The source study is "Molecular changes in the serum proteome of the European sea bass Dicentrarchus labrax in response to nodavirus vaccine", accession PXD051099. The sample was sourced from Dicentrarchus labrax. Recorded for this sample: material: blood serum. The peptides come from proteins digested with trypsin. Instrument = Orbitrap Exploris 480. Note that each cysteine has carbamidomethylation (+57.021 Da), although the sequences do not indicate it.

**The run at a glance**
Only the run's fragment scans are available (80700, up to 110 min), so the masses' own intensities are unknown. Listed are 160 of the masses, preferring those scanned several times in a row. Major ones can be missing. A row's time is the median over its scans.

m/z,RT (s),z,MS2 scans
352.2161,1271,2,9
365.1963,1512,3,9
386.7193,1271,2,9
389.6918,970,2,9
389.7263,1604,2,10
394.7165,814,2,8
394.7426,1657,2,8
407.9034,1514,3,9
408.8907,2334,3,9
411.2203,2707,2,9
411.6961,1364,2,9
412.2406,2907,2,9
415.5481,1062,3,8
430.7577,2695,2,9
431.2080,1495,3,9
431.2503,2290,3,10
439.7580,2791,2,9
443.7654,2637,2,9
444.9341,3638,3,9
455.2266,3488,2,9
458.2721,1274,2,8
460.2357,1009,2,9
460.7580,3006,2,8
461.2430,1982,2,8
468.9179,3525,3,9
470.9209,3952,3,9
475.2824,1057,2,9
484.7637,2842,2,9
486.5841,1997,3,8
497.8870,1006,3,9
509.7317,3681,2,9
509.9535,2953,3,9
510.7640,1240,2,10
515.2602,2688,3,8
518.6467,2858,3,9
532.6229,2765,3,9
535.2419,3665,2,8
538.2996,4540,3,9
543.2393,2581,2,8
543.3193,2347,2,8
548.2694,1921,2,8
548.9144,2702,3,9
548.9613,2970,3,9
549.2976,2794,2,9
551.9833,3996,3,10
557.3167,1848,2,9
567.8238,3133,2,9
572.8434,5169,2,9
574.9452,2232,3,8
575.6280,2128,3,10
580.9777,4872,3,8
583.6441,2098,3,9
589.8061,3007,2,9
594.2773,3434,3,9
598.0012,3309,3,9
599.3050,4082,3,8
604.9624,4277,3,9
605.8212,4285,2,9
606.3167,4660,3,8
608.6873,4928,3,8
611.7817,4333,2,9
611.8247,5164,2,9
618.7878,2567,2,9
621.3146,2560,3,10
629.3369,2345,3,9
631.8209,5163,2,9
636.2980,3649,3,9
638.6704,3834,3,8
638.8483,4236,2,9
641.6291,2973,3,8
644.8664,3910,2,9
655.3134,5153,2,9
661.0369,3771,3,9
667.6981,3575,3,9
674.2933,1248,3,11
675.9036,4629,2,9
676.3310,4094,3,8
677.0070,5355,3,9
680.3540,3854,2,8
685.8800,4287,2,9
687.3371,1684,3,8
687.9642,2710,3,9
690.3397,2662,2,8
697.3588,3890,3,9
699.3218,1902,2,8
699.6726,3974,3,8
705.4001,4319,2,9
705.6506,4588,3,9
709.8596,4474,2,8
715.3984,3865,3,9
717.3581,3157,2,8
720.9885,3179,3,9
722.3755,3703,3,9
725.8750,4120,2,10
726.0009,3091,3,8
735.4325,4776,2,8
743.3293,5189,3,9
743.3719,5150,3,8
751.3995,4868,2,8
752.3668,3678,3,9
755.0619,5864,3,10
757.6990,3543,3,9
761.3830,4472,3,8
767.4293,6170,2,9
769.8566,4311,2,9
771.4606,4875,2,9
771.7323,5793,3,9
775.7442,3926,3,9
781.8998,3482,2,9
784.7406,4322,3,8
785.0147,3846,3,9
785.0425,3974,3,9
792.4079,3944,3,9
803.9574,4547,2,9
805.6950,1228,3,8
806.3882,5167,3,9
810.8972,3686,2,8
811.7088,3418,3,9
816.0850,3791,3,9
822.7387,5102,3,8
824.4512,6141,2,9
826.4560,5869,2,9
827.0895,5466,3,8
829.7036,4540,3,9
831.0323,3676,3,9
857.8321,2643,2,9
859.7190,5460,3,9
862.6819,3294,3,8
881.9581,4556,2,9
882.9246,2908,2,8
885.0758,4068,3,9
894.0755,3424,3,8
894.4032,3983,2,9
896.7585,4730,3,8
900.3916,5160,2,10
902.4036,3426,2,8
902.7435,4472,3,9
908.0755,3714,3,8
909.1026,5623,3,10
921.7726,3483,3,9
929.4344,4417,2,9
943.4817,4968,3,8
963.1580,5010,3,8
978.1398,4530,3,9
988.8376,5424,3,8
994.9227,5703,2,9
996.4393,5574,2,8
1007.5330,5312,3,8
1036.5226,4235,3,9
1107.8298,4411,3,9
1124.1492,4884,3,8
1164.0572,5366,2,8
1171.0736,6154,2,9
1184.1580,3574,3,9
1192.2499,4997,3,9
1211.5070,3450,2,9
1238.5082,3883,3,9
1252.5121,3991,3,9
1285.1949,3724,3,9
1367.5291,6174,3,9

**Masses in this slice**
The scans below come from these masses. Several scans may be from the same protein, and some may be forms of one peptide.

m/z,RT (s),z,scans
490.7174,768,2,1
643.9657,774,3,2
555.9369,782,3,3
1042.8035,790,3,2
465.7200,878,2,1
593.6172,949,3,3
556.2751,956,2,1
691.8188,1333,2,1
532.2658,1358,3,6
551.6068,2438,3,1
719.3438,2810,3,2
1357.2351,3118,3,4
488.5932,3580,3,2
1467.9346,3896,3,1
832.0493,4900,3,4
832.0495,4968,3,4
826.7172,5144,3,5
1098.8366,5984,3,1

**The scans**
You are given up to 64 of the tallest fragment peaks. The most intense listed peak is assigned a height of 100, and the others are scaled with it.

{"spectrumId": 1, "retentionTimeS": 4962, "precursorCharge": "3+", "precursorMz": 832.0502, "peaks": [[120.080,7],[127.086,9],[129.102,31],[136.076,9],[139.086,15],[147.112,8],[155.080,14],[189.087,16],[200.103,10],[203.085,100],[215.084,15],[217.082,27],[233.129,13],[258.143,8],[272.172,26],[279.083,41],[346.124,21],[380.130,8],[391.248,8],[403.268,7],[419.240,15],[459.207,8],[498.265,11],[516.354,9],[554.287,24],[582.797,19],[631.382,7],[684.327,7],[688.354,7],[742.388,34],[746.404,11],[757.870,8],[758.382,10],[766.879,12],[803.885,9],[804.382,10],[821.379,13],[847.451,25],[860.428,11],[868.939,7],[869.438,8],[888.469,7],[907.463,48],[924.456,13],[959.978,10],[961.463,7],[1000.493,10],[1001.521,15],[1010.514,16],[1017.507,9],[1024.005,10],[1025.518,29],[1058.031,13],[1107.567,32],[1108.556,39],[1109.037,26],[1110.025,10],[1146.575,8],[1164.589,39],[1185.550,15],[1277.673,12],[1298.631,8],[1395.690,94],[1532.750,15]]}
Identified fragments:
m/z 272.17: y2+ +PR
m/z 498.27: y4+ +PE
m/z 742.39: y6+ +PF
m/z 1025.52: y8+ +PW
m/z 1185.55: y9+ +C
m/z 1298.63: y10+ +I
m/z 1395.69: y11+ +P
m/z 1532.75: y12+ +H
m/z 766.88: y12++
m/z 907.46: y15++ +PAL
m/z 1000.49: y17++ +AD
m/z 279.08: b2+ +MM[+15.9949]
m/z 380.13: b3+ +T
m/z 757.87: y12-H2O++
m/z 215.08: b2-CH4SO+
m/z 419.24: int PALH
m/z 120.08: imm F
Candidate: MM[+15.9949]TDADPALHPICPWPFPEPR (prob. 65%) or M[+15.9949]MTDADPALHPICPWPFPEPR (prob. 35%)
Protein: Cystatin fetuin-A-type domain-containing protein (ahsg1, A0A8P4FWC9)

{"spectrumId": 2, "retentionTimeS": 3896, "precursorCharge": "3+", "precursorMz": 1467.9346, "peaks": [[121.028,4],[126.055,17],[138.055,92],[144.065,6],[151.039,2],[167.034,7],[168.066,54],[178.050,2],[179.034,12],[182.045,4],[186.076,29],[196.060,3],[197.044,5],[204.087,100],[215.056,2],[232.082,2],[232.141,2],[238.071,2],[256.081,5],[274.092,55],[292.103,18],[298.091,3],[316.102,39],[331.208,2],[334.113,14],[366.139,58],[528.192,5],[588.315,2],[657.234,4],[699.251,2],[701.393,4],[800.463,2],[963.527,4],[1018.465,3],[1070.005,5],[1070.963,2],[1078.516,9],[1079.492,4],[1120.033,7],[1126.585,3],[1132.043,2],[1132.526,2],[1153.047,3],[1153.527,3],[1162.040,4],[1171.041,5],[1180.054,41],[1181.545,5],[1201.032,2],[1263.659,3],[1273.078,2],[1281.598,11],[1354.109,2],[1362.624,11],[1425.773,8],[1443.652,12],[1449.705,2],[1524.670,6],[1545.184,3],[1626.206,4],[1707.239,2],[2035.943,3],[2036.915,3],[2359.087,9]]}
Identified fragments:
m/z 232.14: y2+ +GR
m/z 331.21: y3+ +V
m/z 588.32: y5+ +QE
m/z 701.39: y6+ +L
m/z 800.46: y7+ +V
m/z 963.53: y8+ +Y
m/z 1126.59: y9+ +Y
m/z 1263.66: y10+ +H
m/z 138.06: ox HexNAc fragment
m/z 144.07: ox HexNAc fragment
m/z 168.07: ox HexNAc-2H2O
m/z 186.08: ox HexNAc-H2O
m/z 204.09: ox HexNAc
m/z 274.09: ox NeuAc-H2O
m/z 292.10: ox NeuAc
m/z 366.14: ox HexHexNAc
m/z 528.19: ox Hex2HexNAc
m/z 657.23: ox HexHexNAcNeuAc
m/z 1078.52: Y0++
m/z 1180.05: Y1++
m/z 1281.60: Y2++
m/z 1362.62: Y3++
m/z 1443.65: Y4++
m/z 1524.67: Y5++
m/z 2359.09: Y1+
Candidate: FNQN[+2245.7990]SSNTHYYVLQEVGR (prob. 90%)
Protein: Cystatin fetuin-A-type domain-containing protein (ahsg1, A0A8P4FWC9)

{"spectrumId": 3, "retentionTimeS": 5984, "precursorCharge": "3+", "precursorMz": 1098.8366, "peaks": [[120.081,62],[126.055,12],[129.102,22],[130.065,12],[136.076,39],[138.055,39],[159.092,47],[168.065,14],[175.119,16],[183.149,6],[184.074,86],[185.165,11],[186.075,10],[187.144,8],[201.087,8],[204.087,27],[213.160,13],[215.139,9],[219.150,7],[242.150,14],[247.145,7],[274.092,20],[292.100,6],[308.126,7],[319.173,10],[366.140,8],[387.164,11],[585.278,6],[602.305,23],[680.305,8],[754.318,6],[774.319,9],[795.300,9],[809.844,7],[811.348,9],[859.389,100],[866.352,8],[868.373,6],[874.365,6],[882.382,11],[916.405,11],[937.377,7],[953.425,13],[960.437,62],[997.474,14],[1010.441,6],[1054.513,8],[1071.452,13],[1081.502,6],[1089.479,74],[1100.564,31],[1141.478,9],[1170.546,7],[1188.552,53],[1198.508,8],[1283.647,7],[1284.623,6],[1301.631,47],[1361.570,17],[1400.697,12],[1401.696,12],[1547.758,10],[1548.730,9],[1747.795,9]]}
Identified fragments:
m/z 175.12: y1+ +R
m/z 319.17: y3+ +GS
m/z 602.31: y5+ +PW
m/z 859.39: y7+ +PC
m/z 960.44: y8+ +T
m/z 1089.48: y9+ +E
m/z 1188.55: y10+ +V
m/z 1301.63: y11+ +L
m/z 1400.70: y12+ +V
m/z 1547.76: y13+ +F
m/z 242.15: b2+ +IQ
m/z 680.31: b6+
m/z 811.35: b7+ +M
m/z 882.38: b8+ +A
m/z 953.43: b9+ +A
m/z 1010.44: b10+ +G
m/z 1141.48: b11+ +M
m/z 1198.51: b12+ +G
m/z 1361.57: b13+ +Y
m/z 585.28: y5-NH3+
m/z 1170.55: y10-H2O+
m/z 185.17: int VL-CO
m/z 201.09: int AE
m/z 213.16: int VL
m/z 219.15: int FV-CO
m/z 247.15: int FV
m/z 308.13: int SGY
m/z 387.16: int WAE
m/z 120.08: imm F
m/z 136.08: imm Y
m/z 159.09: imm W
m/z 1401.70: y12+ isotope
Candidate: IQSGYMMAAGMGYWAEFVLVETPCPWGSR (prob. 99%)
Protein: Cystatin fetuin-A-type domain-containing protein (ahsg1, A0A8P4FWC9)

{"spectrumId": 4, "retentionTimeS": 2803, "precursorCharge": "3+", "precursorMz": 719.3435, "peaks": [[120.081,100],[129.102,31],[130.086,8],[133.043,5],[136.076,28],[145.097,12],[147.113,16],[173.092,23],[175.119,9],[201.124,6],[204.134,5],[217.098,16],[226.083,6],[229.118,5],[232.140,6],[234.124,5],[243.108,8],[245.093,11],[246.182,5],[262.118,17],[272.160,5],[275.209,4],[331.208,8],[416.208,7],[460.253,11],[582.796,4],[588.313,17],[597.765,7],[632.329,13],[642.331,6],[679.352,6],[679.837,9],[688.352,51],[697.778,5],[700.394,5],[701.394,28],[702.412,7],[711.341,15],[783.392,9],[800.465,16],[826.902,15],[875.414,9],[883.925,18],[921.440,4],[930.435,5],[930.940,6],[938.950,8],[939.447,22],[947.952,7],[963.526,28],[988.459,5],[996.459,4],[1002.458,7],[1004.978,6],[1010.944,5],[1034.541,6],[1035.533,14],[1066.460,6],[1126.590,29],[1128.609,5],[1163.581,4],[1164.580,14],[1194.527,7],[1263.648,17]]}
Identified fragments:
m/z 175.12: y1+ +R
m/z 232.14: y2+ +G
m/z 331.21: y3+ +V
m/z 460.25: y4+ +E
m/z 588.31: y5+ +Q
m/z 701.39: y6+ +L
m/z 800.47: y7+ +V
m/z 963.53: y8+ +Y
m/z 1126.59: y9+ +Y
m/z 1263.65: y10+ +H
m/z 632.33: y10++
m/z 783.39: y13++ +SNT
m/z 826.90: y14++ +S
m/z 883.93: y15++ +N
m/z 947.95: y16++ +Q
m/z 1004.98: y17++ +N
m/z 262.12: b2+ +FN
m/z 875.41: y15-NH3++
m/z 938.95: y16-H2O++
m/z 939.45: y16-NH3++
m/z 996.46: y17-NH3++
m/z 245.09: b2-NH3+
m/z 234.12: a2+
m/z 201.12: int EV-CO
m/z 229.12: int EV
m/z 243.11: int NQ
m/z 120.08: imm F
m/z 136.08: imm Y
Candidate: FNQNSSNTHYYVLQEVGR (prob. 99%)
Protein: Cystatin fetuin-A-type domain-containing protein (ahsg1, A0A8P4FWC9)

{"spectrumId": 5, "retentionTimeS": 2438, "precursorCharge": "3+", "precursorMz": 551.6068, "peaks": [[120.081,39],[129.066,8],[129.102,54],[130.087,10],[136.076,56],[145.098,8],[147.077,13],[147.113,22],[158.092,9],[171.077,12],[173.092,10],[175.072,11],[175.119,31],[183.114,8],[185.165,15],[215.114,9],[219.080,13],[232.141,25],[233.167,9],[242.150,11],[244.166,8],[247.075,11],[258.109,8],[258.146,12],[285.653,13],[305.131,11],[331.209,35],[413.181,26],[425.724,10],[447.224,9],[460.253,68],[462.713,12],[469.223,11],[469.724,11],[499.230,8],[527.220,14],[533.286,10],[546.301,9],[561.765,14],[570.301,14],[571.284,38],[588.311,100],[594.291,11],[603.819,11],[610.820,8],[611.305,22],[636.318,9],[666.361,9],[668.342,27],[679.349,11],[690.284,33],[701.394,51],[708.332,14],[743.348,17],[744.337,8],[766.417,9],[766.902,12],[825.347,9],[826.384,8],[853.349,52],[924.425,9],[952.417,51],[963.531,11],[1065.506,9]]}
Against scan 4, this peptide measures about 503.21 Da lighter. Shared peaks include scan 4's y1+, y2+, y3+, y4+, y5+, y6+ and y8+.
Identified fragments:
m/z 175.12: y1+ +R
m/z 232.14: y2+ +G
m/z 331.21: y3+ +V
m/z 460.25: y4+ +E
m/z 588.31: y5+ +Q
m/z 701.39: y6+ +L
m/z 963.53: y8+ +YV
m/z 175.07: b2+ +SS
m/z 527.22: b5+ +NTH
m/z 690.28: b6+ +Y
m/z 853.35: b7+ +Y
m/z 952.42: b8+ +V
m/z 1065.51: b9+ +L
m/z 158.09: y1-NH3+
m/z 215.11: y2-NH3+
m/z 570.30: y5-H2O+
m/z 571.28: y5-NH3+
m/z 285.65: y5-H2O++
m/z 147.08: a2+
m/z 499.23: a5+
m/z 924.43: a8+
m/z 242.15: int LQ
m/z 258.11: int QE
m/z 136.08: imm Y
Candidate: SSNTHYYVLQEVGR (prob. 99%)
Protein: Cystatin fetuin-A-type domain-containing protein (ahsg1, A0A8P4FWC9)

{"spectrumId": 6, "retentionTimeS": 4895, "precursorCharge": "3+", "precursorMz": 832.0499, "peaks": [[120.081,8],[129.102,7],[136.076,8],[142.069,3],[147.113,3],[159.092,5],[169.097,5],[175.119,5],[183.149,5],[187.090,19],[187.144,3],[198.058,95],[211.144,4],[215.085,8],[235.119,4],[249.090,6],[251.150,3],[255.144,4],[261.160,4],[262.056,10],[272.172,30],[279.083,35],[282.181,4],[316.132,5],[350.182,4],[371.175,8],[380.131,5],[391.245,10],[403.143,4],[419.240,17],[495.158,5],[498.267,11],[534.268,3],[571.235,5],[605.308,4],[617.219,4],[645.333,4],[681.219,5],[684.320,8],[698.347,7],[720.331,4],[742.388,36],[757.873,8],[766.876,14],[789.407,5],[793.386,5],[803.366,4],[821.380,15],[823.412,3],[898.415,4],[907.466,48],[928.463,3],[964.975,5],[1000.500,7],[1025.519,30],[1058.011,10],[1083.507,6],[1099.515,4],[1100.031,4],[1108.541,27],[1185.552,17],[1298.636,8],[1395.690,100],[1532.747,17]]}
Identified fragments:
m/z 175.12: y1+ +R
m/z 272.17: y2+ +P
m/z 498.27: y4+ +PE
m/z 645.33: y5+ +F
m/z 742.39: y6+ +P
m/z 928.46: y7+ +W
m/z 1025.52: y8+ +P
m/z 1185.55: y9+ +C
m/z 1298.64: y10+ +I
m/z 1395.69: y11+ +P
m/z 698.35: y11++
m/z 1532.75: y12+ +H
m/z 766.88: y12++
m/z 823.41: y13++ +L
m/z 907.47: y15++ +PA
m/z 964.98: y16++ +D
m/z 1000.50: y17++ +A
m/z 1058.01: y18++ +D
m/z 1108.54: y19++ +T
m/z 279.08: b2+ +MM[+15.9949]
m/z 380.13: b3+ +T
m/z 495.16: b4+ +D
m/z 681.22: b6+ +AD
m/z 255.14: y2-NH3+
m/z 757.87: y12-H2O++
m/z 1100.03: y19-NH3++
m/z 215.09: b2-CH4SO+
m/z 316.13: b3-CH4SO+
m/z 617.22: b6-CH4SO+
m/z 169.10: int PA
m/z 183.15: int PI-CO
m/z 211.14: int PI
m/z 235.12: int HP
m/z 249.09: int M[+15.9949]T
m/z 251.15: int LH
m/z 282.18: int PAL
m/z 371.18: int PIC
m/z 403.14: int TDAD
m/z 419.24: int PALH
m/z 120.08: imm F
m/z 159.09: imm W
Candidate: MM[+15.9949]TDADPALHPICPWPFPEPR (prob. 80%) or M[+15.9949]MTDADPALHPICPWPFPEPR (prob. 15%)
Protein: Cystatin fetuin-A-type domain-containing protein (ahsg1, A0A8P4FWC9)

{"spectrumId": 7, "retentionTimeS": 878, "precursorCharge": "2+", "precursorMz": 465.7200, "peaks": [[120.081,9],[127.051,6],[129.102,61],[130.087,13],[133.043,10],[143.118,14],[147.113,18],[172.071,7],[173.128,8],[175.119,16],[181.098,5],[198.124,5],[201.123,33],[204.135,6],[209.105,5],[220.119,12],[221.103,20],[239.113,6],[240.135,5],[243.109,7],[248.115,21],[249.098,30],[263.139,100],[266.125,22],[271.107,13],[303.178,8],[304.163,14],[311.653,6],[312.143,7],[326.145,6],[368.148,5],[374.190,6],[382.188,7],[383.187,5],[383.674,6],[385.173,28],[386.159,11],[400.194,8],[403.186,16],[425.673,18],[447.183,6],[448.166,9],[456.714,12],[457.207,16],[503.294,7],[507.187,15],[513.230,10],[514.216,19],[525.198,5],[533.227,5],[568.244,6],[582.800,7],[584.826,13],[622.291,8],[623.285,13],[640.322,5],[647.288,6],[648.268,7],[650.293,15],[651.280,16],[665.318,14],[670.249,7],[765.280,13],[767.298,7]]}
Identified fragments:
m/z 263.14: y2+ +PF
m/z 400.19: y3+ +H
m/z 665.32: y5+ +HQ
m/z 266.13: b2+ +QH
m/z 403.19: b3+ +H
m/z 383.19: b6++ +QHP
m/z 382.19: y3-H2O+
m/z 248.12: b2-H2O+
m/z 249.10: b2-NH3+
m/z 385.17: b3-H2O+
m/z 386.16: b3-NH3+
m/z 513.23: b4-H2O+
m/z 514.22: b4-NH3+
m/z 650.29: b5-H2O+
m/z 651.28: b5-NH3+
m/z 326.15: b5-NH3++
m/z 456.71: p-H2O++
m/z 457.21: p-NH3++
m/z 120.08: imm F
Candidate: QHHQHPF (prob. 95%)
Protein: Cystatin fetuin-A-type domain-containing protein (ahsg1, A0A8P4FWC9)

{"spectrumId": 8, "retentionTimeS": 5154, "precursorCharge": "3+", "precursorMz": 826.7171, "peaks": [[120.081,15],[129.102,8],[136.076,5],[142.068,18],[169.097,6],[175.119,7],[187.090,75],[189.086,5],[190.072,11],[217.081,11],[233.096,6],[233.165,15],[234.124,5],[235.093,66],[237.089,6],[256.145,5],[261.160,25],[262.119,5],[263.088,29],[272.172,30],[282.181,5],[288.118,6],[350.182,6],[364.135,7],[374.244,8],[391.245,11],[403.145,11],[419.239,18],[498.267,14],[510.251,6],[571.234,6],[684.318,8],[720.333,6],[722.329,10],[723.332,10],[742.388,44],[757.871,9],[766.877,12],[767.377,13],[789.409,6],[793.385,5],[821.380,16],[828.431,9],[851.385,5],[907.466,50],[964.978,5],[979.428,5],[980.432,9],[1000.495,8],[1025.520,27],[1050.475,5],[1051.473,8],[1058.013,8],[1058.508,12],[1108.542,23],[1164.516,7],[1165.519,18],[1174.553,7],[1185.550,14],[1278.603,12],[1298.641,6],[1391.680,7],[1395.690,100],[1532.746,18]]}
Identified fragments:
m/z 175.12: y1+ +R
m/z 272.17: y2+ +P
m/z 498.27: y4+ +PE
m/z 742.39: y6+ +PF
m/z 1025.52: y8+ +PW
m/z 1185.55: y9+ +C
m/z 1298.64: y10+ +I
m/z 1395.69: y11+ +P
m/z 1532.75: y12+ +H
m/z 766.88: y12++
m/z 907.47: y15++ +PAL
m/z 964.98: y16++ +D
m/z 1000.50: y17++ +A
m/z 1058.01: y18++ +D
m/z 1108.54: y19++ +T
m/z 263.09: b2+ +MM
m/z 364.14: b3+ +T
m/z 757.87: y12-H2O++
m/z 235.09: a2+
m/z 169.10: int PA
m/z 189.09: int TD-CO
m/z 217.08: int TD
m/z 233.10: int MT
m/z 282.18: int PAL
m/z 288.12: int TDA
m/z 403.15: int TDAD
m/z 419.24: int PALH
m/z 120.08: imm F
m/z 767.38: y12++ isotope
m/z 1058.51: y18++ isotope
Candidate: MMTDADPALHPICPWPFPEPR (prob. 99%)
Protein: Cystatin fetuin-A-type domain-containing protein (ahsg1, A0A8P4FWC9)

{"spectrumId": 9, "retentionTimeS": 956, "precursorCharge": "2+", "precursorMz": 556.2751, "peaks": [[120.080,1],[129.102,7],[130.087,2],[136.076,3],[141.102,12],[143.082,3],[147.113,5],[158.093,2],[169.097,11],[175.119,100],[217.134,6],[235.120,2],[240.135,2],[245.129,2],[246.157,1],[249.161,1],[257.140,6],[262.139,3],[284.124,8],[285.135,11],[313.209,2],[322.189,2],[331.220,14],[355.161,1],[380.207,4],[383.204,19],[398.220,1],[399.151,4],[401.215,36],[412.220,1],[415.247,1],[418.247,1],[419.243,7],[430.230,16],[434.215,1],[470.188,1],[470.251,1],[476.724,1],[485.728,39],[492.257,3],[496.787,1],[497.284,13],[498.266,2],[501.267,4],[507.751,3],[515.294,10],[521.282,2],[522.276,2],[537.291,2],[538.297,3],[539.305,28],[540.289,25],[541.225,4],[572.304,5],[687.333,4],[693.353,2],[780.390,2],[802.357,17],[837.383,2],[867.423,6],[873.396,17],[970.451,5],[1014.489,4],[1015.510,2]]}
Identified fragments:
m/z 175.12: y1+ +R
m/z 322.19: y2+ +F
m/z 419.24: y3+ +P
m/z 693.35: y5+ +HH
m/z 780.39: y6+ +S
m/z 867.42: y7+ +S
m/z 434.22: y7++
m/z 1014.49: y8+ +F
m/z 507.75: y8++
m/z 245.13: b2+ +PF
m/z 158.09: y1-NH3+
m/z 217.13: a2+
m/z 120.08: imm F
Candidate: PFSSHHPFR (prob. 99%)
Protein: Cystatin fetuin-A-type domain-containing protein (ahsg1, A0A8P4FWC9)

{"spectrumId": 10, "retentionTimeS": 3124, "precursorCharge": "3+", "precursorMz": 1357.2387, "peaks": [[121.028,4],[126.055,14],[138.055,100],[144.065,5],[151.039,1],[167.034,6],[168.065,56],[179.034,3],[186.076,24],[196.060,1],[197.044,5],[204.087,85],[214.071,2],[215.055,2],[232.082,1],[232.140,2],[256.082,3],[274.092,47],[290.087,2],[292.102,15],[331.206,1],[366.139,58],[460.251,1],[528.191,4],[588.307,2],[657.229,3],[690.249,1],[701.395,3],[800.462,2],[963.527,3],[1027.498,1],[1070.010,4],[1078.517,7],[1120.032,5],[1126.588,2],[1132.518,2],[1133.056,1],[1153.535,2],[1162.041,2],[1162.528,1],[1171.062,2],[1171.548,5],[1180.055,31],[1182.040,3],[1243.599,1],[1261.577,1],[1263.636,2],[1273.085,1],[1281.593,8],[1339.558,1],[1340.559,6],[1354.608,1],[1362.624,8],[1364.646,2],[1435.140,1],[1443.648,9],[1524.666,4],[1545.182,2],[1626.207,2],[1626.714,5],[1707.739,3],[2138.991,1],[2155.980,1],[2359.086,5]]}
Identified fragments:
m/z 232.14: y2+ +GR
m/z 331.21: y3+ +V
m/z 460.25: y4+ +E
m/z 588.31: y5+ +Q
m/z 701.40: y6+ +L
m/z 800.46: y7+ +V
m/z 963.53: y8+ +Y
m/z 1126.59: y9+ +Y
m/z 1263.64: y10+ +H
m/z 138.06: ox HexNAc fragment
m/z 144.07: ox HexNAc fragment
m/z 168.07: ox HexNAc-2H2O
m/z 186.08: ox HexNAc-H2O
m/z 204.09: ox HexNAc
m/z 274.09: ox NeuAc-H2O
m/z 292.10: ox NeuAc
m/z 366.14: ox HexHexNAc
m/z 528.19: ox Hex2HexNAc
m/z 657.23: ox HexHexNAcNeuAc
m/z 1078.52: Y0++
m/z 1180.06: Y1++
m/z 1281.59: Y2++
m/z 1362.62: Y3++
m/z 1443.65: Y4++
m/z 1524.67: Y5++
m/z 2359.09: Y1+
Candidate: FNQN[+1913.6770]SSNTHYYVLQEVGR (prob. 90%)
Protein: Cystatin fetuin-A-type domain-containing protein (ahsg1, A0A8P4FWC9)

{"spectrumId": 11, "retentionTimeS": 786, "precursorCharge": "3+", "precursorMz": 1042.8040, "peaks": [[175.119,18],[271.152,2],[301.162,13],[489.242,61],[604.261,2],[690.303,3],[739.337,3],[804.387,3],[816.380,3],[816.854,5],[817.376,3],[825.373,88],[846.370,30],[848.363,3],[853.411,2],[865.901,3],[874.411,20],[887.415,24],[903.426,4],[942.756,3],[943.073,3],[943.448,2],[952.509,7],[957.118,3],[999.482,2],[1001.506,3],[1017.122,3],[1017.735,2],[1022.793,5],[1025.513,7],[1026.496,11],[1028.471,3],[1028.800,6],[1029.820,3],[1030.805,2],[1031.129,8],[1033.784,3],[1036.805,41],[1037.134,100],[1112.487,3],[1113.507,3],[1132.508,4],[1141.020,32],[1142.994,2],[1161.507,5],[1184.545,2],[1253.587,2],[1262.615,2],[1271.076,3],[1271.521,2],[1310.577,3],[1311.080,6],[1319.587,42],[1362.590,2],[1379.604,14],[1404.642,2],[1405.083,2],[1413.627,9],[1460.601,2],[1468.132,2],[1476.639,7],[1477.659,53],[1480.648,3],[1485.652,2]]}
Identified fragments:
m/z 175.12: y1+ +R
m/z 489.24: y4+ +GQE
m/z 846.37: y7+ +NQD
m/z 1379.60: y12+
m/z 690.30: y12++
m/z 825.37: y15++ +GGR
m/z 1413.63: y27++
m/z 942.76: y27+++
m/z 301.16: b3+ +GSR
m/z 816.38: b8+
m/z 903.43: b9+ +S
m/z 1477.66: b15+
m/z 739.34: b15++
m/z 874.41: b18++ +GGR
m/z 1141.02: b23++
m/z 1319.59: b26++ +NQD
m/z 1476.64: b29++ +GQE
m/z 816.85: y15-NH3++
m/z 865.90: b18-NH3++
m/z 1132.51: b23-NH3++
m/z 1310.58: b26-H2O++
m/z 1311.08: b26-NH3++
m/z 1468.13: b29-NH3++
m/z 1036.81: p-H2O+++
m/z 1037.13: p-NH3+++
m/z 271.15: int GGR
Candidate: GSRPHSHGSPPHAGDGGRPPHSDNQDGQER (prob. 90%)
Protein: Cystatin fetuin-A-type domain-containing protein (ahsg1, A0A8P4FWC9)

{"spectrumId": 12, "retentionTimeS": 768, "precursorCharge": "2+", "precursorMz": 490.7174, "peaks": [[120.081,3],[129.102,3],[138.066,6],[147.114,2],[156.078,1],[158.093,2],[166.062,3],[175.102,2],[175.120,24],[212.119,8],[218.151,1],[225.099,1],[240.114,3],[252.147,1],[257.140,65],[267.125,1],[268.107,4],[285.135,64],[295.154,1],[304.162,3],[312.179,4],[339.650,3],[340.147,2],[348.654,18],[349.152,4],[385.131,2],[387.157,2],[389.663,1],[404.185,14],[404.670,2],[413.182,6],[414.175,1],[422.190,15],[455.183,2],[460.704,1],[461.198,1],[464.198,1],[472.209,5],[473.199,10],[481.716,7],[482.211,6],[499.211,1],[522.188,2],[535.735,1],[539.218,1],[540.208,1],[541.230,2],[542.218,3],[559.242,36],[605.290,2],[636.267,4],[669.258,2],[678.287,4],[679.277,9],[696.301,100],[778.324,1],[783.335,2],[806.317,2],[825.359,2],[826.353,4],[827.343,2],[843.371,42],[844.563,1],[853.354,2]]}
Identified fragments:
m/z 175.12: y1+ +R
m/z 312.18: y2+ +H
m/z 472.21: y3+ +C
m/z 559.24: y4+ +S
m/z 696.30: y5+ +H
m/z 348.65: y5++
m/z 843.37: y6+ +F
m/z 285.14: b2+ +HF
m/z 422.19: b3+ +H
m/z 669.26: b5+ +SC
m/z 806.32: b6+ +H
m/z 158.09: y1-NH3+
m/z 295.15: y2-NH3+
m/z 455.18: y3-NH3+
m/z 541.23: y4-H2O+
m/z 542.22: y4-NH3+
m/z 678.29: y5-H2O+
m/z 679.28: y5-NH3+
m/z 339.65: y5-H2O++
m/z 825.36: y6-H2O+
m/z 413.18: y6-H2O++
m/z 267.13: b2-H2O+
m/z 404.19: b3-H2O+
m/z 257.14: a2+
m/z 778.32: a6+
m/z 481.72: p-H2O++
m/z 225.10: int HS
m/z 385.13: int HSC
m/z 522.19: int HSCH
m/z 120.08: imm F
Candidate: HFHSCHR (prob. 99%)
Protein: Cystatin fetuin-A-type domain-containing protein (ahsg1, A0A8P4FWC9)

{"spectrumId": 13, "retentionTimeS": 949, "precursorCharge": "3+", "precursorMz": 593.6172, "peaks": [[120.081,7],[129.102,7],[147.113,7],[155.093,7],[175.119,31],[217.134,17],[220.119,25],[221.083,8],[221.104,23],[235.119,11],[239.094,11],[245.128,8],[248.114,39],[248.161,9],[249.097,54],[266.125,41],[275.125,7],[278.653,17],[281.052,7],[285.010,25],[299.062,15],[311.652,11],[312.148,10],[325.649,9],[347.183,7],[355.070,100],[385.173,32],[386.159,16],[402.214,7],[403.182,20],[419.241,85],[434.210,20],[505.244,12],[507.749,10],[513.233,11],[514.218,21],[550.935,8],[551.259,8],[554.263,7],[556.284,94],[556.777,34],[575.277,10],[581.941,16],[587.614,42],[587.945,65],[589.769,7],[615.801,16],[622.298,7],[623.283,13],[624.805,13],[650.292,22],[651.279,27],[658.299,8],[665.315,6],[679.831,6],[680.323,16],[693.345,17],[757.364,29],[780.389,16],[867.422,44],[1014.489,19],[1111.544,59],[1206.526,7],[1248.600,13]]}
Relative to scan 9, this peptide measures about 667.29 Da heavier. Recurring here: scan 9's y1+, y3+, y6+, y7+, y8+ and y8++.
Identified fragments:
m/z 175.12: y1+ +R
m/z 419.24: y3+ +PF
m/z 278.65: y4++ +H
m/z 347.18: y5++ +H
m/z 780.39: y6+ +S
m/z 867.42: y7+ +S
m/z 1014.49: y8+ +F
m/z 507.75: y8++
m/z 1111.54: y9+ +P
m/z 1248.60: y10+ +H
m/z 624.81: y10++
m/z 757.36: y12++ +HQ
m/z 505.24: y12+++
m/z 550.94: y13+++ +H
m/z 266.13: b2+ +QH
m/z 403.18: b3+ +H
m/z 402.21: y3-NH3+
m/z 615.80: y10-H2O++
m/z 679.83: y11-H2O++
m/z 680.32: y11-NH3++
m/z 248.11: b2-H2O+
m/z 249.10: b2-NH3+
m/z 385.17: b3-H2O+
m/z 386.16: b3-NH3+
m/z 513.23: b4-H2O+
m/z 514.22: b4-NH3+
m/z 650.29: b5-H2O+
m/z 651.28: b5-NH3+
m/z 325.65: b5-H2O++
m/z 1206.53: b10-NH3+
m/z 587.61: p-H2O+++
m/z 587.95: p-NH3+++
m/z 217.13: int PF-CO
m/z 235.12: int HP
m/z 245.13: int PF
m/z 275.13: int HH
m/z 120.08: imm F
Candidate: QHHQHPFSSHHPFR (prob. 99%)
Protein: Cystatin fetuin-A-type domain-containing protein (ahsg1, A0A8P4FWC9)

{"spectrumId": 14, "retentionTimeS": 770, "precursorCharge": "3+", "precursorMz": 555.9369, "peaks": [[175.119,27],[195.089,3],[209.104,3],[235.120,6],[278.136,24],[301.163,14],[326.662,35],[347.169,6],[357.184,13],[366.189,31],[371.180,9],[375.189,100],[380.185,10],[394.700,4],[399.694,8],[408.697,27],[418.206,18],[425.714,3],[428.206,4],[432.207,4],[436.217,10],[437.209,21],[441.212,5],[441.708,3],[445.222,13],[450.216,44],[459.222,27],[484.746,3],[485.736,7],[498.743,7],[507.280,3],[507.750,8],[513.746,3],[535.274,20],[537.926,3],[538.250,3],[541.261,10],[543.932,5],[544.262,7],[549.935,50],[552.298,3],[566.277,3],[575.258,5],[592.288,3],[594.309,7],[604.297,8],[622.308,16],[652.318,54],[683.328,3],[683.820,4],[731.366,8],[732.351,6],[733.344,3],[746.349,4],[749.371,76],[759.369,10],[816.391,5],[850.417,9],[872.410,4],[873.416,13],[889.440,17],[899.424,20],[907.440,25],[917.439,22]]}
Identified fragments:
m/z 175.12: y1+ +R
m/z 347.17: y3+ +GD
m/z 418.21: y4+ +A
m/z 278.14: y5++ +H
m/z 652.32: y6+ +P
m/z 326.66: y6++
m/z 749.37: y7+ +P
m/z 375.19: y7++
m/z 850.42: y8+ +T
m/z 425.71: y8++
m/z 907.44: y9+ +G
m/z 683.33: y13++
m/z 301.16: b3+ +GSR
m/z 535.27: b5+ +PH
m/z 622.31: b6+ +S
m/z 759.37: b7+ +H
m/z 380.19: b7++
m/z 816.39: b8+ +G
m/z 408.70: b8++
m/z 917.44: b9+ +T
m/z 459.22: b9++
m/z 507.75: b10++ +P
m/z 746.35: b15++
m/z 731.37: y7-H2O+
m/z 732.35: y7-NH3+
m/z 445.22: y9-H2O++
m/z 513.75: y10-H2O++
m/z 604.30: b6-H2O+
m/z 371.18: b7-H2O++
m/z 399.69: b8-H2O++
m/z 899.42: b9-H2O+
m/z 450.22: b9-H2O++
m/z 498.74: b10-H2O++
m/z 507.28: a5+
m/z 594.31: a6+
m/z 889.44: a9+
m/z 549.94: p-H2O+++
m/z 195.09: int HG
m/z 209.10: int HA
m/z 235.12: int PH
m/z 575.26: int PPHAGD
Candidate: GSRPHSHGTPPHAGDR (prob. 99%)
Protein: Cystatin fetuin-A-type domain-containing protein (ahsg1, A0A8P4FWC9)

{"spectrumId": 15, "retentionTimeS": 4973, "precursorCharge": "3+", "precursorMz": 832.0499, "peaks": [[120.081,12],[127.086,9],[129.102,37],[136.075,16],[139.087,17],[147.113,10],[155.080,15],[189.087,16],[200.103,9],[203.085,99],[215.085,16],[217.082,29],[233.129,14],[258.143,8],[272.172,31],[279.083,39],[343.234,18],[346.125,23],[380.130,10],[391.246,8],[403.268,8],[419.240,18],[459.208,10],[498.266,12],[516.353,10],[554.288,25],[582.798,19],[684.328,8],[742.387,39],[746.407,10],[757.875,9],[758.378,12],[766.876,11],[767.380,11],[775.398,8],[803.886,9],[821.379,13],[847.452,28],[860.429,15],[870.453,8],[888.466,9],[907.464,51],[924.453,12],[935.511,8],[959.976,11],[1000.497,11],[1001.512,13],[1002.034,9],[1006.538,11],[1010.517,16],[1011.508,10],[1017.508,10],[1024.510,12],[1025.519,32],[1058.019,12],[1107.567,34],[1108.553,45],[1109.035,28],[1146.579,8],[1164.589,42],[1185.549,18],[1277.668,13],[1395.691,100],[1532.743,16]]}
Against scan 8, this peptide measures about 16.00 Da heavier. Recurring here: scan 8's y6+, y8+, y9+, y11+, y12+, y12++, y15++ and y17++. Shifted by that mass: that scan's b2+ to 279.08, b3+ to 380.13.
Identified fragments:
m/z 272.17: y2+ +PR
m/z 498.27: y4+ +PE
m/z 742.39: y6+ +PF
m/z 1025.52: y8+ +PW
m/z 1185.55: y9+ +C
m/z 1395.69: y11+ +PI
m/z 1532.74: y12+ +H
m/z 766.88: y12++
m/z 907.46: y15++ +PAL
m/z 1000.50: y17++ +AD
m/z 279.08: b2+ +MM[+15.9949]
m/z 380.13: b3+ +T
m/z 757.88: y12-H2O++
m/z 215.09: b2-CH4SO+
m/z 419.24: int PALH
m/z 120.08: imm F
m/z 758.38: y12-H2O++ isotope
m/z 767.38: y12++ isotope
Candidate: MM[+15.9949]TDADPALHPICPWPFPEPR (prob. 70%) or M[+15.9949]MTDADPALHPICPWPFPEPR (prob. 30%)
Protein: Cystatin fetuin-A-type domain-containing protein (ahsg1, A0A8P4FWC9)

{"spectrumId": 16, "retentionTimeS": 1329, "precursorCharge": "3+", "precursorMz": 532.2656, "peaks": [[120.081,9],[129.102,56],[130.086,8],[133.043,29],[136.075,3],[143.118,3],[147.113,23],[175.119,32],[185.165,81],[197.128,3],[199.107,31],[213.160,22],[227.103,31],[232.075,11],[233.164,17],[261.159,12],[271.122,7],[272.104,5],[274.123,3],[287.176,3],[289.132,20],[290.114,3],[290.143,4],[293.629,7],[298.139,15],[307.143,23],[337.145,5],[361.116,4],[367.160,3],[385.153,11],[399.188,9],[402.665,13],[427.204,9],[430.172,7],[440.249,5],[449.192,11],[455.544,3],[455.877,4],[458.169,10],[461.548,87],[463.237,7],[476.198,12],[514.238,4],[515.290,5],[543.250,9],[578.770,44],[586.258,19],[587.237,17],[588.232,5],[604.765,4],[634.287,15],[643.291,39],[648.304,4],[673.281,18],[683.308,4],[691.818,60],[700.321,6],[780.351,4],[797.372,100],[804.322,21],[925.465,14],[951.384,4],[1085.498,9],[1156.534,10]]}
Identified fragments:
m/z 175.12: y1+ +R
m/z 290.14: y2+ +D
m/z 427.20: y3+ +H
m/z 587.24: y4+ +C
m/z 700.32: y5+ +L
m/z 797.37: y6+ +P
m/z 399.19: y6++
m/z 925.47: y7+ +K
m/z 463.24: y7++
m/z 1085.50: y8+ +C
m/z 543.25: y8++
m/z 1156.53: y9+ +A
m/z 578.77: y9++
m/z 643.29: y10++ +E
m/z 691.82: y11++ +P
m/z 461.55: y11+++
m/z 213.16: b2+ +IV
m/z 780.35: y6-NH3+
m/z 634.29: y10-H2O++
m/z 683.31: y11-NH3++
m/z 185.17: a2+
m/z 197.13: int VP
m/z 199.11: int PE-CO
m/z 227.10: int PE
m/z 232.08: int AC
m/z 274.12: int LC
m/z 289.13: int CK
m/z 298.14: int PEA
m/z 361.12: int EAC
m/z 458.17: int PEAC
m/z 133.04: imm C(cam)
Candidate: IVPEACKPLCHDR (prob. 99%)
Protein: Cystatin fetuin-A-type domain-containing protein (ahsg1, A0A8P4FWC9)

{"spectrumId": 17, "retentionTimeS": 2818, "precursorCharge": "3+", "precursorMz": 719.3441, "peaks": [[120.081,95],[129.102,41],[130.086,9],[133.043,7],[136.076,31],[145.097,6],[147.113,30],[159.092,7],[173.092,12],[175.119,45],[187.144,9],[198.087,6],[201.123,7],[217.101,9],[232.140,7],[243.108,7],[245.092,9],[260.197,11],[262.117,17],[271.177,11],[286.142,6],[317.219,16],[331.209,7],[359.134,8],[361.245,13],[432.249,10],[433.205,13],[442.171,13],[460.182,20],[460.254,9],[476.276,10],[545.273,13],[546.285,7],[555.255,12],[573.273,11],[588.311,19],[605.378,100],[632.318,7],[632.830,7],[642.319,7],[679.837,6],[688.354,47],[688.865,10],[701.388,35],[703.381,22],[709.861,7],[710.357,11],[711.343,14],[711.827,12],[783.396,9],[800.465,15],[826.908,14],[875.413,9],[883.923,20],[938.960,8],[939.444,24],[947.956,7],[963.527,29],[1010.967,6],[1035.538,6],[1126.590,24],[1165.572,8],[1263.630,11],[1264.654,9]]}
The same precursor as scan 4 and at about the same time. The peaks in common include that scan's y8+, y9+, y10+, y10++, y13++, y14++, y15++ and y16++.
Identified fragments:
m/z 175.12: y1+ +R
m/z 232.14: y2+ +G
m/z 331.21: y3+ +V
m/z 460.25: y4+ +E
m/z 588.31: y5+ +Q
m/z 701.39: y6+ +L
m/z 800.47: y7+ +V
m/z 963.53: y8+ +Y
m/z 1126.59: y9+ +Y
m/z 1263.63: y10+ +H
m/z 632.32: y10++
m/z 783.40: y13++ +SNT
m/z 826.91: y14++ +S
m/z 883.92: y15++ +N
m/z 947.96: y16++ +Q
m/z 262.12: b2+ +FN
m/z 286.14: y5-NH3++
m/z 875.41: y15-NH3++
m/z 938.96: y16-H2O++
m/z 939.44: y16-NH3++
m/z 245.09: b2-NH3+
m/z 243.11: int NQ
m/z 120.08: imm F
m/z 136.08: imm Y
Candidate: FNQNSSNTHYYVLQEVGR (prob. 99%)
Protein: Cystatin fetuin-A-type domain-containing protein (ahsg1, A0A8P4FWC9)

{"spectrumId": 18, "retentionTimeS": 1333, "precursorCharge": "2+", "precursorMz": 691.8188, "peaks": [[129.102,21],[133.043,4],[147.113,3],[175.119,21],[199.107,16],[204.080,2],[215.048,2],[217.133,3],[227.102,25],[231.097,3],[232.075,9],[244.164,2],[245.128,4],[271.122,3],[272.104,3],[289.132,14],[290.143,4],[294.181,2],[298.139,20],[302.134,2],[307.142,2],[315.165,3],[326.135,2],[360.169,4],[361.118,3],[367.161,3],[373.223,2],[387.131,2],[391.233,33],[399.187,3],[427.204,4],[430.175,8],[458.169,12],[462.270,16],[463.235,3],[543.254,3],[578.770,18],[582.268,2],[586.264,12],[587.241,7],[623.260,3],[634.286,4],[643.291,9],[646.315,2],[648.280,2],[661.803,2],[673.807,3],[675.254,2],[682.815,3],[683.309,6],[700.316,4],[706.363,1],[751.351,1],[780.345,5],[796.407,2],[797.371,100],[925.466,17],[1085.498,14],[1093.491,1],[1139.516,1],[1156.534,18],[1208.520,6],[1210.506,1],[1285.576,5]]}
Against scan 16, the neutral mass is about 212.15 Da lighter. The peaks in common include scan 16's y6++, y7+, y7++, y8+, y8++, y9+, y9++ and y10++.
Identified fragments:
m/z 175.12: y1+ +R
m/z 290.14: y2+ +D
m/z 427.20: y3+ +H
m/z 700.32: y5+ +LC
m/z 797.37: y6+ +P
m/z 399.19: y6++
m/z 925.47: y7+ +K
m/z 463.24: y7++
m/z 1085.50: y8+ +C
m/z 543.25: y8++
m/z 1156.53: y9+ +A
m/z 578.77: y9++
m/z 1285.58: y10+ +E
m/z 643.29: y10++
m/z 227.10: b2+ +PE
m/z 298.14: b3+ +A
m/z 458.17: b4+ +C
m/z 586.26: b5+ +K
m/z 796.41: b7+ +PL
m/z 1093.49: b9+ +CH
m/z 1208.52: b10+ +D
m/z 780.35: y6-NH3+
m/z 1139.52: y9-NH3+
m/z 634.29: y10-H2O++
m/z 199.11: a2+
m/z 430.18: a4+
m/z 682.82: p-H2O++
m/z 204.08: int AC-CO
m/z 232.08: int AC
m/z 289.13: int CK
m/z 360.17: int ACK
m/z 361.12: int EAC
m/z 623.26: int PLCHD
m/z 133.04: imm C(cam)
Candidate: PEACKPLCHDR (prob. 99%)
Protein: Cystatin fetuin-A-type domain-containing protein (ahsg1, A0A8P4FWC9)

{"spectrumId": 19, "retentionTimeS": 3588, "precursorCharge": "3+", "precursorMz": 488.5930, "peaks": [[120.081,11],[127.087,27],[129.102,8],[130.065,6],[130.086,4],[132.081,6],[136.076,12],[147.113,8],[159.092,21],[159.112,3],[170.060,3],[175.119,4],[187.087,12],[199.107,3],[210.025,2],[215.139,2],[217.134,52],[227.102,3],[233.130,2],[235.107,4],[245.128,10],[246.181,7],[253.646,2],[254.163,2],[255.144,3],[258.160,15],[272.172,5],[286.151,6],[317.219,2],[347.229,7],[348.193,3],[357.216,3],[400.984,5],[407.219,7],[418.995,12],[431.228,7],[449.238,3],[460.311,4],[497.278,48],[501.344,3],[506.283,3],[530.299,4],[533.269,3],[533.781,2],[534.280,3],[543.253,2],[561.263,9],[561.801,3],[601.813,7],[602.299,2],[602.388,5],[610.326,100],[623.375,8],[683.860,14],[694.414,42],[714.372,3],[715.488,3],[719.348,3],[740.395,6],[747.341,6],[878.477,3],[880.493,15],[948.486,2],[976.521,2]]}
Identified fragments:
m/z 175.12: y1+ +R
m/z 272.17: y2+ +P
m/z 506.28: y4+ +PH
m/z 253.65: y4++
m/z 740.40: y6+ +PH
m/z 497.28: y8++ +PR
m/z 561.80: y9++ +E
m/z 610.33: y10++ +P
m/z 407.22: y10+++
m/z 683.86: y11++ +F
m/z 245.13: b2+ +PF
m/z 254.16: y2-H2O+
m/z 255.14: y2-NH3+
m/z 976.52: y8-NH3+
m/z 601.81: y10-NH3++
m/z 217.13: a2+
m/z 199.11: int PE-CO
m/z 227.10: int PE
m/z 714.37: int PEPRPH
m/z 120.08: imm F
Candidate: PFPEPRPHPHPR (prob. 99%)
Protein: Cystatin fetuin-A-type domain-containing protein (ahsg1, A0A8P4FWC9)

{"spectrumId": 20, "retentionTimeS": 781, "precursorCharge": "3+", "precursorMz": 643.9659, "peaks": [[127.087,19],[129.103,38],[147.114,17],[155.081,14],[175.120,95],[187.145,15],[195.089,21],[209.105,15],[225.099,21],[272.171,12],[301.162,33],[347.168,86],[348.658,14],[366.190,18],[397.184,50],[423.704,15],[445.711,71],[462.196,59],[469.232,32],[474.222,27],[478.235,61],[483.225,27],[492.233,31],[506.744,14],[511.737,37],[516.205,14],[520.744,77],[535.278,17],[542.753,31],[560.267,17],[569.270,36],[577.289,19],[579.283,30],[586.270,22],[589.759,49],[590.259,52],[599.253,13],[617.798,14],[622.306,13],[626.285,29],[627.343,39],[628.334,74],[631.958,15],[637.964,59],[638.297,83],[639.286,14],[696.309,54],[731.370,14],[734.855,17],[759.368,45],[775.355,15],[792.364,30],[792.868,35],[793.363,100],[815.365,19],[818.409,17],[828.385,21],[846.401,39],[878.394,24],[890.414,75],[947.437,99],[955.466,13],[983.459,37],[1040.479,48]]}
Identified fragments:
m/z 175.12: y1+ +R
m/z 347.17: y3+ +GD
m/z 462.20: y4+ +N[+0.9840]
m/z 599.25: y5+ +H
m/z 696.31: y6+ +P
m/z 348.66: y6++
m/z 793.36: y7+ +P
m/z 397.18: y7++
m/z 890.41: y8+ +P
m/z 445.71: y8++
m/z 947.44: y9+ +G
m/z 474.22: y9++
m/z 542.75: y10++ +H
m/z 586.27: y11++ +S
m/z 815.37: y15++
m/z 301.16: b3+ +GSR
m/z 535.28: b5+ +PH
m/z 622.31: b6+ +S
m/z 759.37: b7+ +H
m/z 846.40: b8+ +S
m/z 423.70: b8++
m/z 983.46: b9+ +H
m/z 492.23: b9++
m/z 1040.48: b10+ +G
m/z 520.74: b10++
m/z 569.27: b11++ +P
m/z 617.80: b12++ +P
m/z 734.86: b14++ +PH
m/z 792.36: b15++ +N[+0.9840]
m/z 878.39: b17++ +GD
m/z 775.36: y7-H2O+
m/z 828.39: b8-H2O+
m/z 483.23: b9-H2O++
m/z 511.74: b10-H2O++
m/z 560.27: b11-H2O++
m/z 731.37: a7+
m/z 818.41: a8+
m/z 955.47: a9+
m/z 637.96: p-H2O+++
m/z 638.30: p-NH3+++
m/z 127.09: int GP-CO
m/z 155.08: int GP
m/z 195.09: int HG
m/z 225.10: int HS
m/z 792.87: b15++ isotope
Candidate: GSRPHSHSHGPPPHN[+0.9840]GDR (prob. 99%)
Protein: Cystatin fetuin-A-type domain-containing protein (ahsg1, A0A8P4FWC9)

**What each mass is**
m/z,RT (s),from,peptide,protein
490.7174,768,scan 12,HFHSCHR,ahsg1
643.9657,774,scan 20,GSRPHSHSHGPPPHN[+0.9840]GDR,ahsg1
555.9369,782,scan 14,GSRPHSHGTPPHAGDR,ahsg1
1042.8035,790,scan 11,GSRPHSHGSPPHAGDGGRPPHSDNQDGQER,ahsg1
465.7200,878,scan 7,QHHQHPF,ahsg1
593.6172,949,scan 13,QHHQHPFSSHHPFR,ahsg1
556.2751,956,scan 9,PFSSHHPFR,ahsg1
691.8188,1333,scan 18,PEACKPLCHDR,ahsg1
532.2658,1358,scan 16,IVPEACKPLCHDR,ahsg1
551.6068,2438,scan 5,SSNTHYYVLQEVGR,ahsg1
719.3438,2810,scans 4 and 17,FNQNSSNTHYYVLQEVGR,ahsg1
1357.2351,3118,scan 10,FNQN[+1913.6770]SSNTHYYVLQEVGR,ahsg1
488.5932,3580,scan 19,PFPEPRPHPHPR,ahsg1
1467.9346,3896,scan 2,FNQN[+2245.7990]SSNTHYYVLQEVGR,ahsg1
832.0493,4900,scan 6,MM[+15.9949]TDADPALHPICPWPFPEPR (site uncertain),ahsg1
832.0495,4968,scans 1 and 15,MM[+15.9949]TDADPALHPICPWPFPEPR (site uncertain),ahsg1
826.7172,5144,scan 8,MMTDADPALHPICPWPFPEPR,ahsg1
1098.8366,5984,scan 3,IQSGYMMAAGMGYWAEFVLVETPCPWGSR,ahsg1

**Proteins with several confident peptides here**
- Scans 1, 2, 3, 4, 5, 6, 7, 8, 9, 10, 11, 12, 13, 14, 15, 16, 17, 18, 19 and 20: 14 peptides of Cystatin fetuin-A-type domain-containing protein (ahsg1, A0A8P4FWC9). These scans cover residues 163-222 and 278-389 of its 391 residues.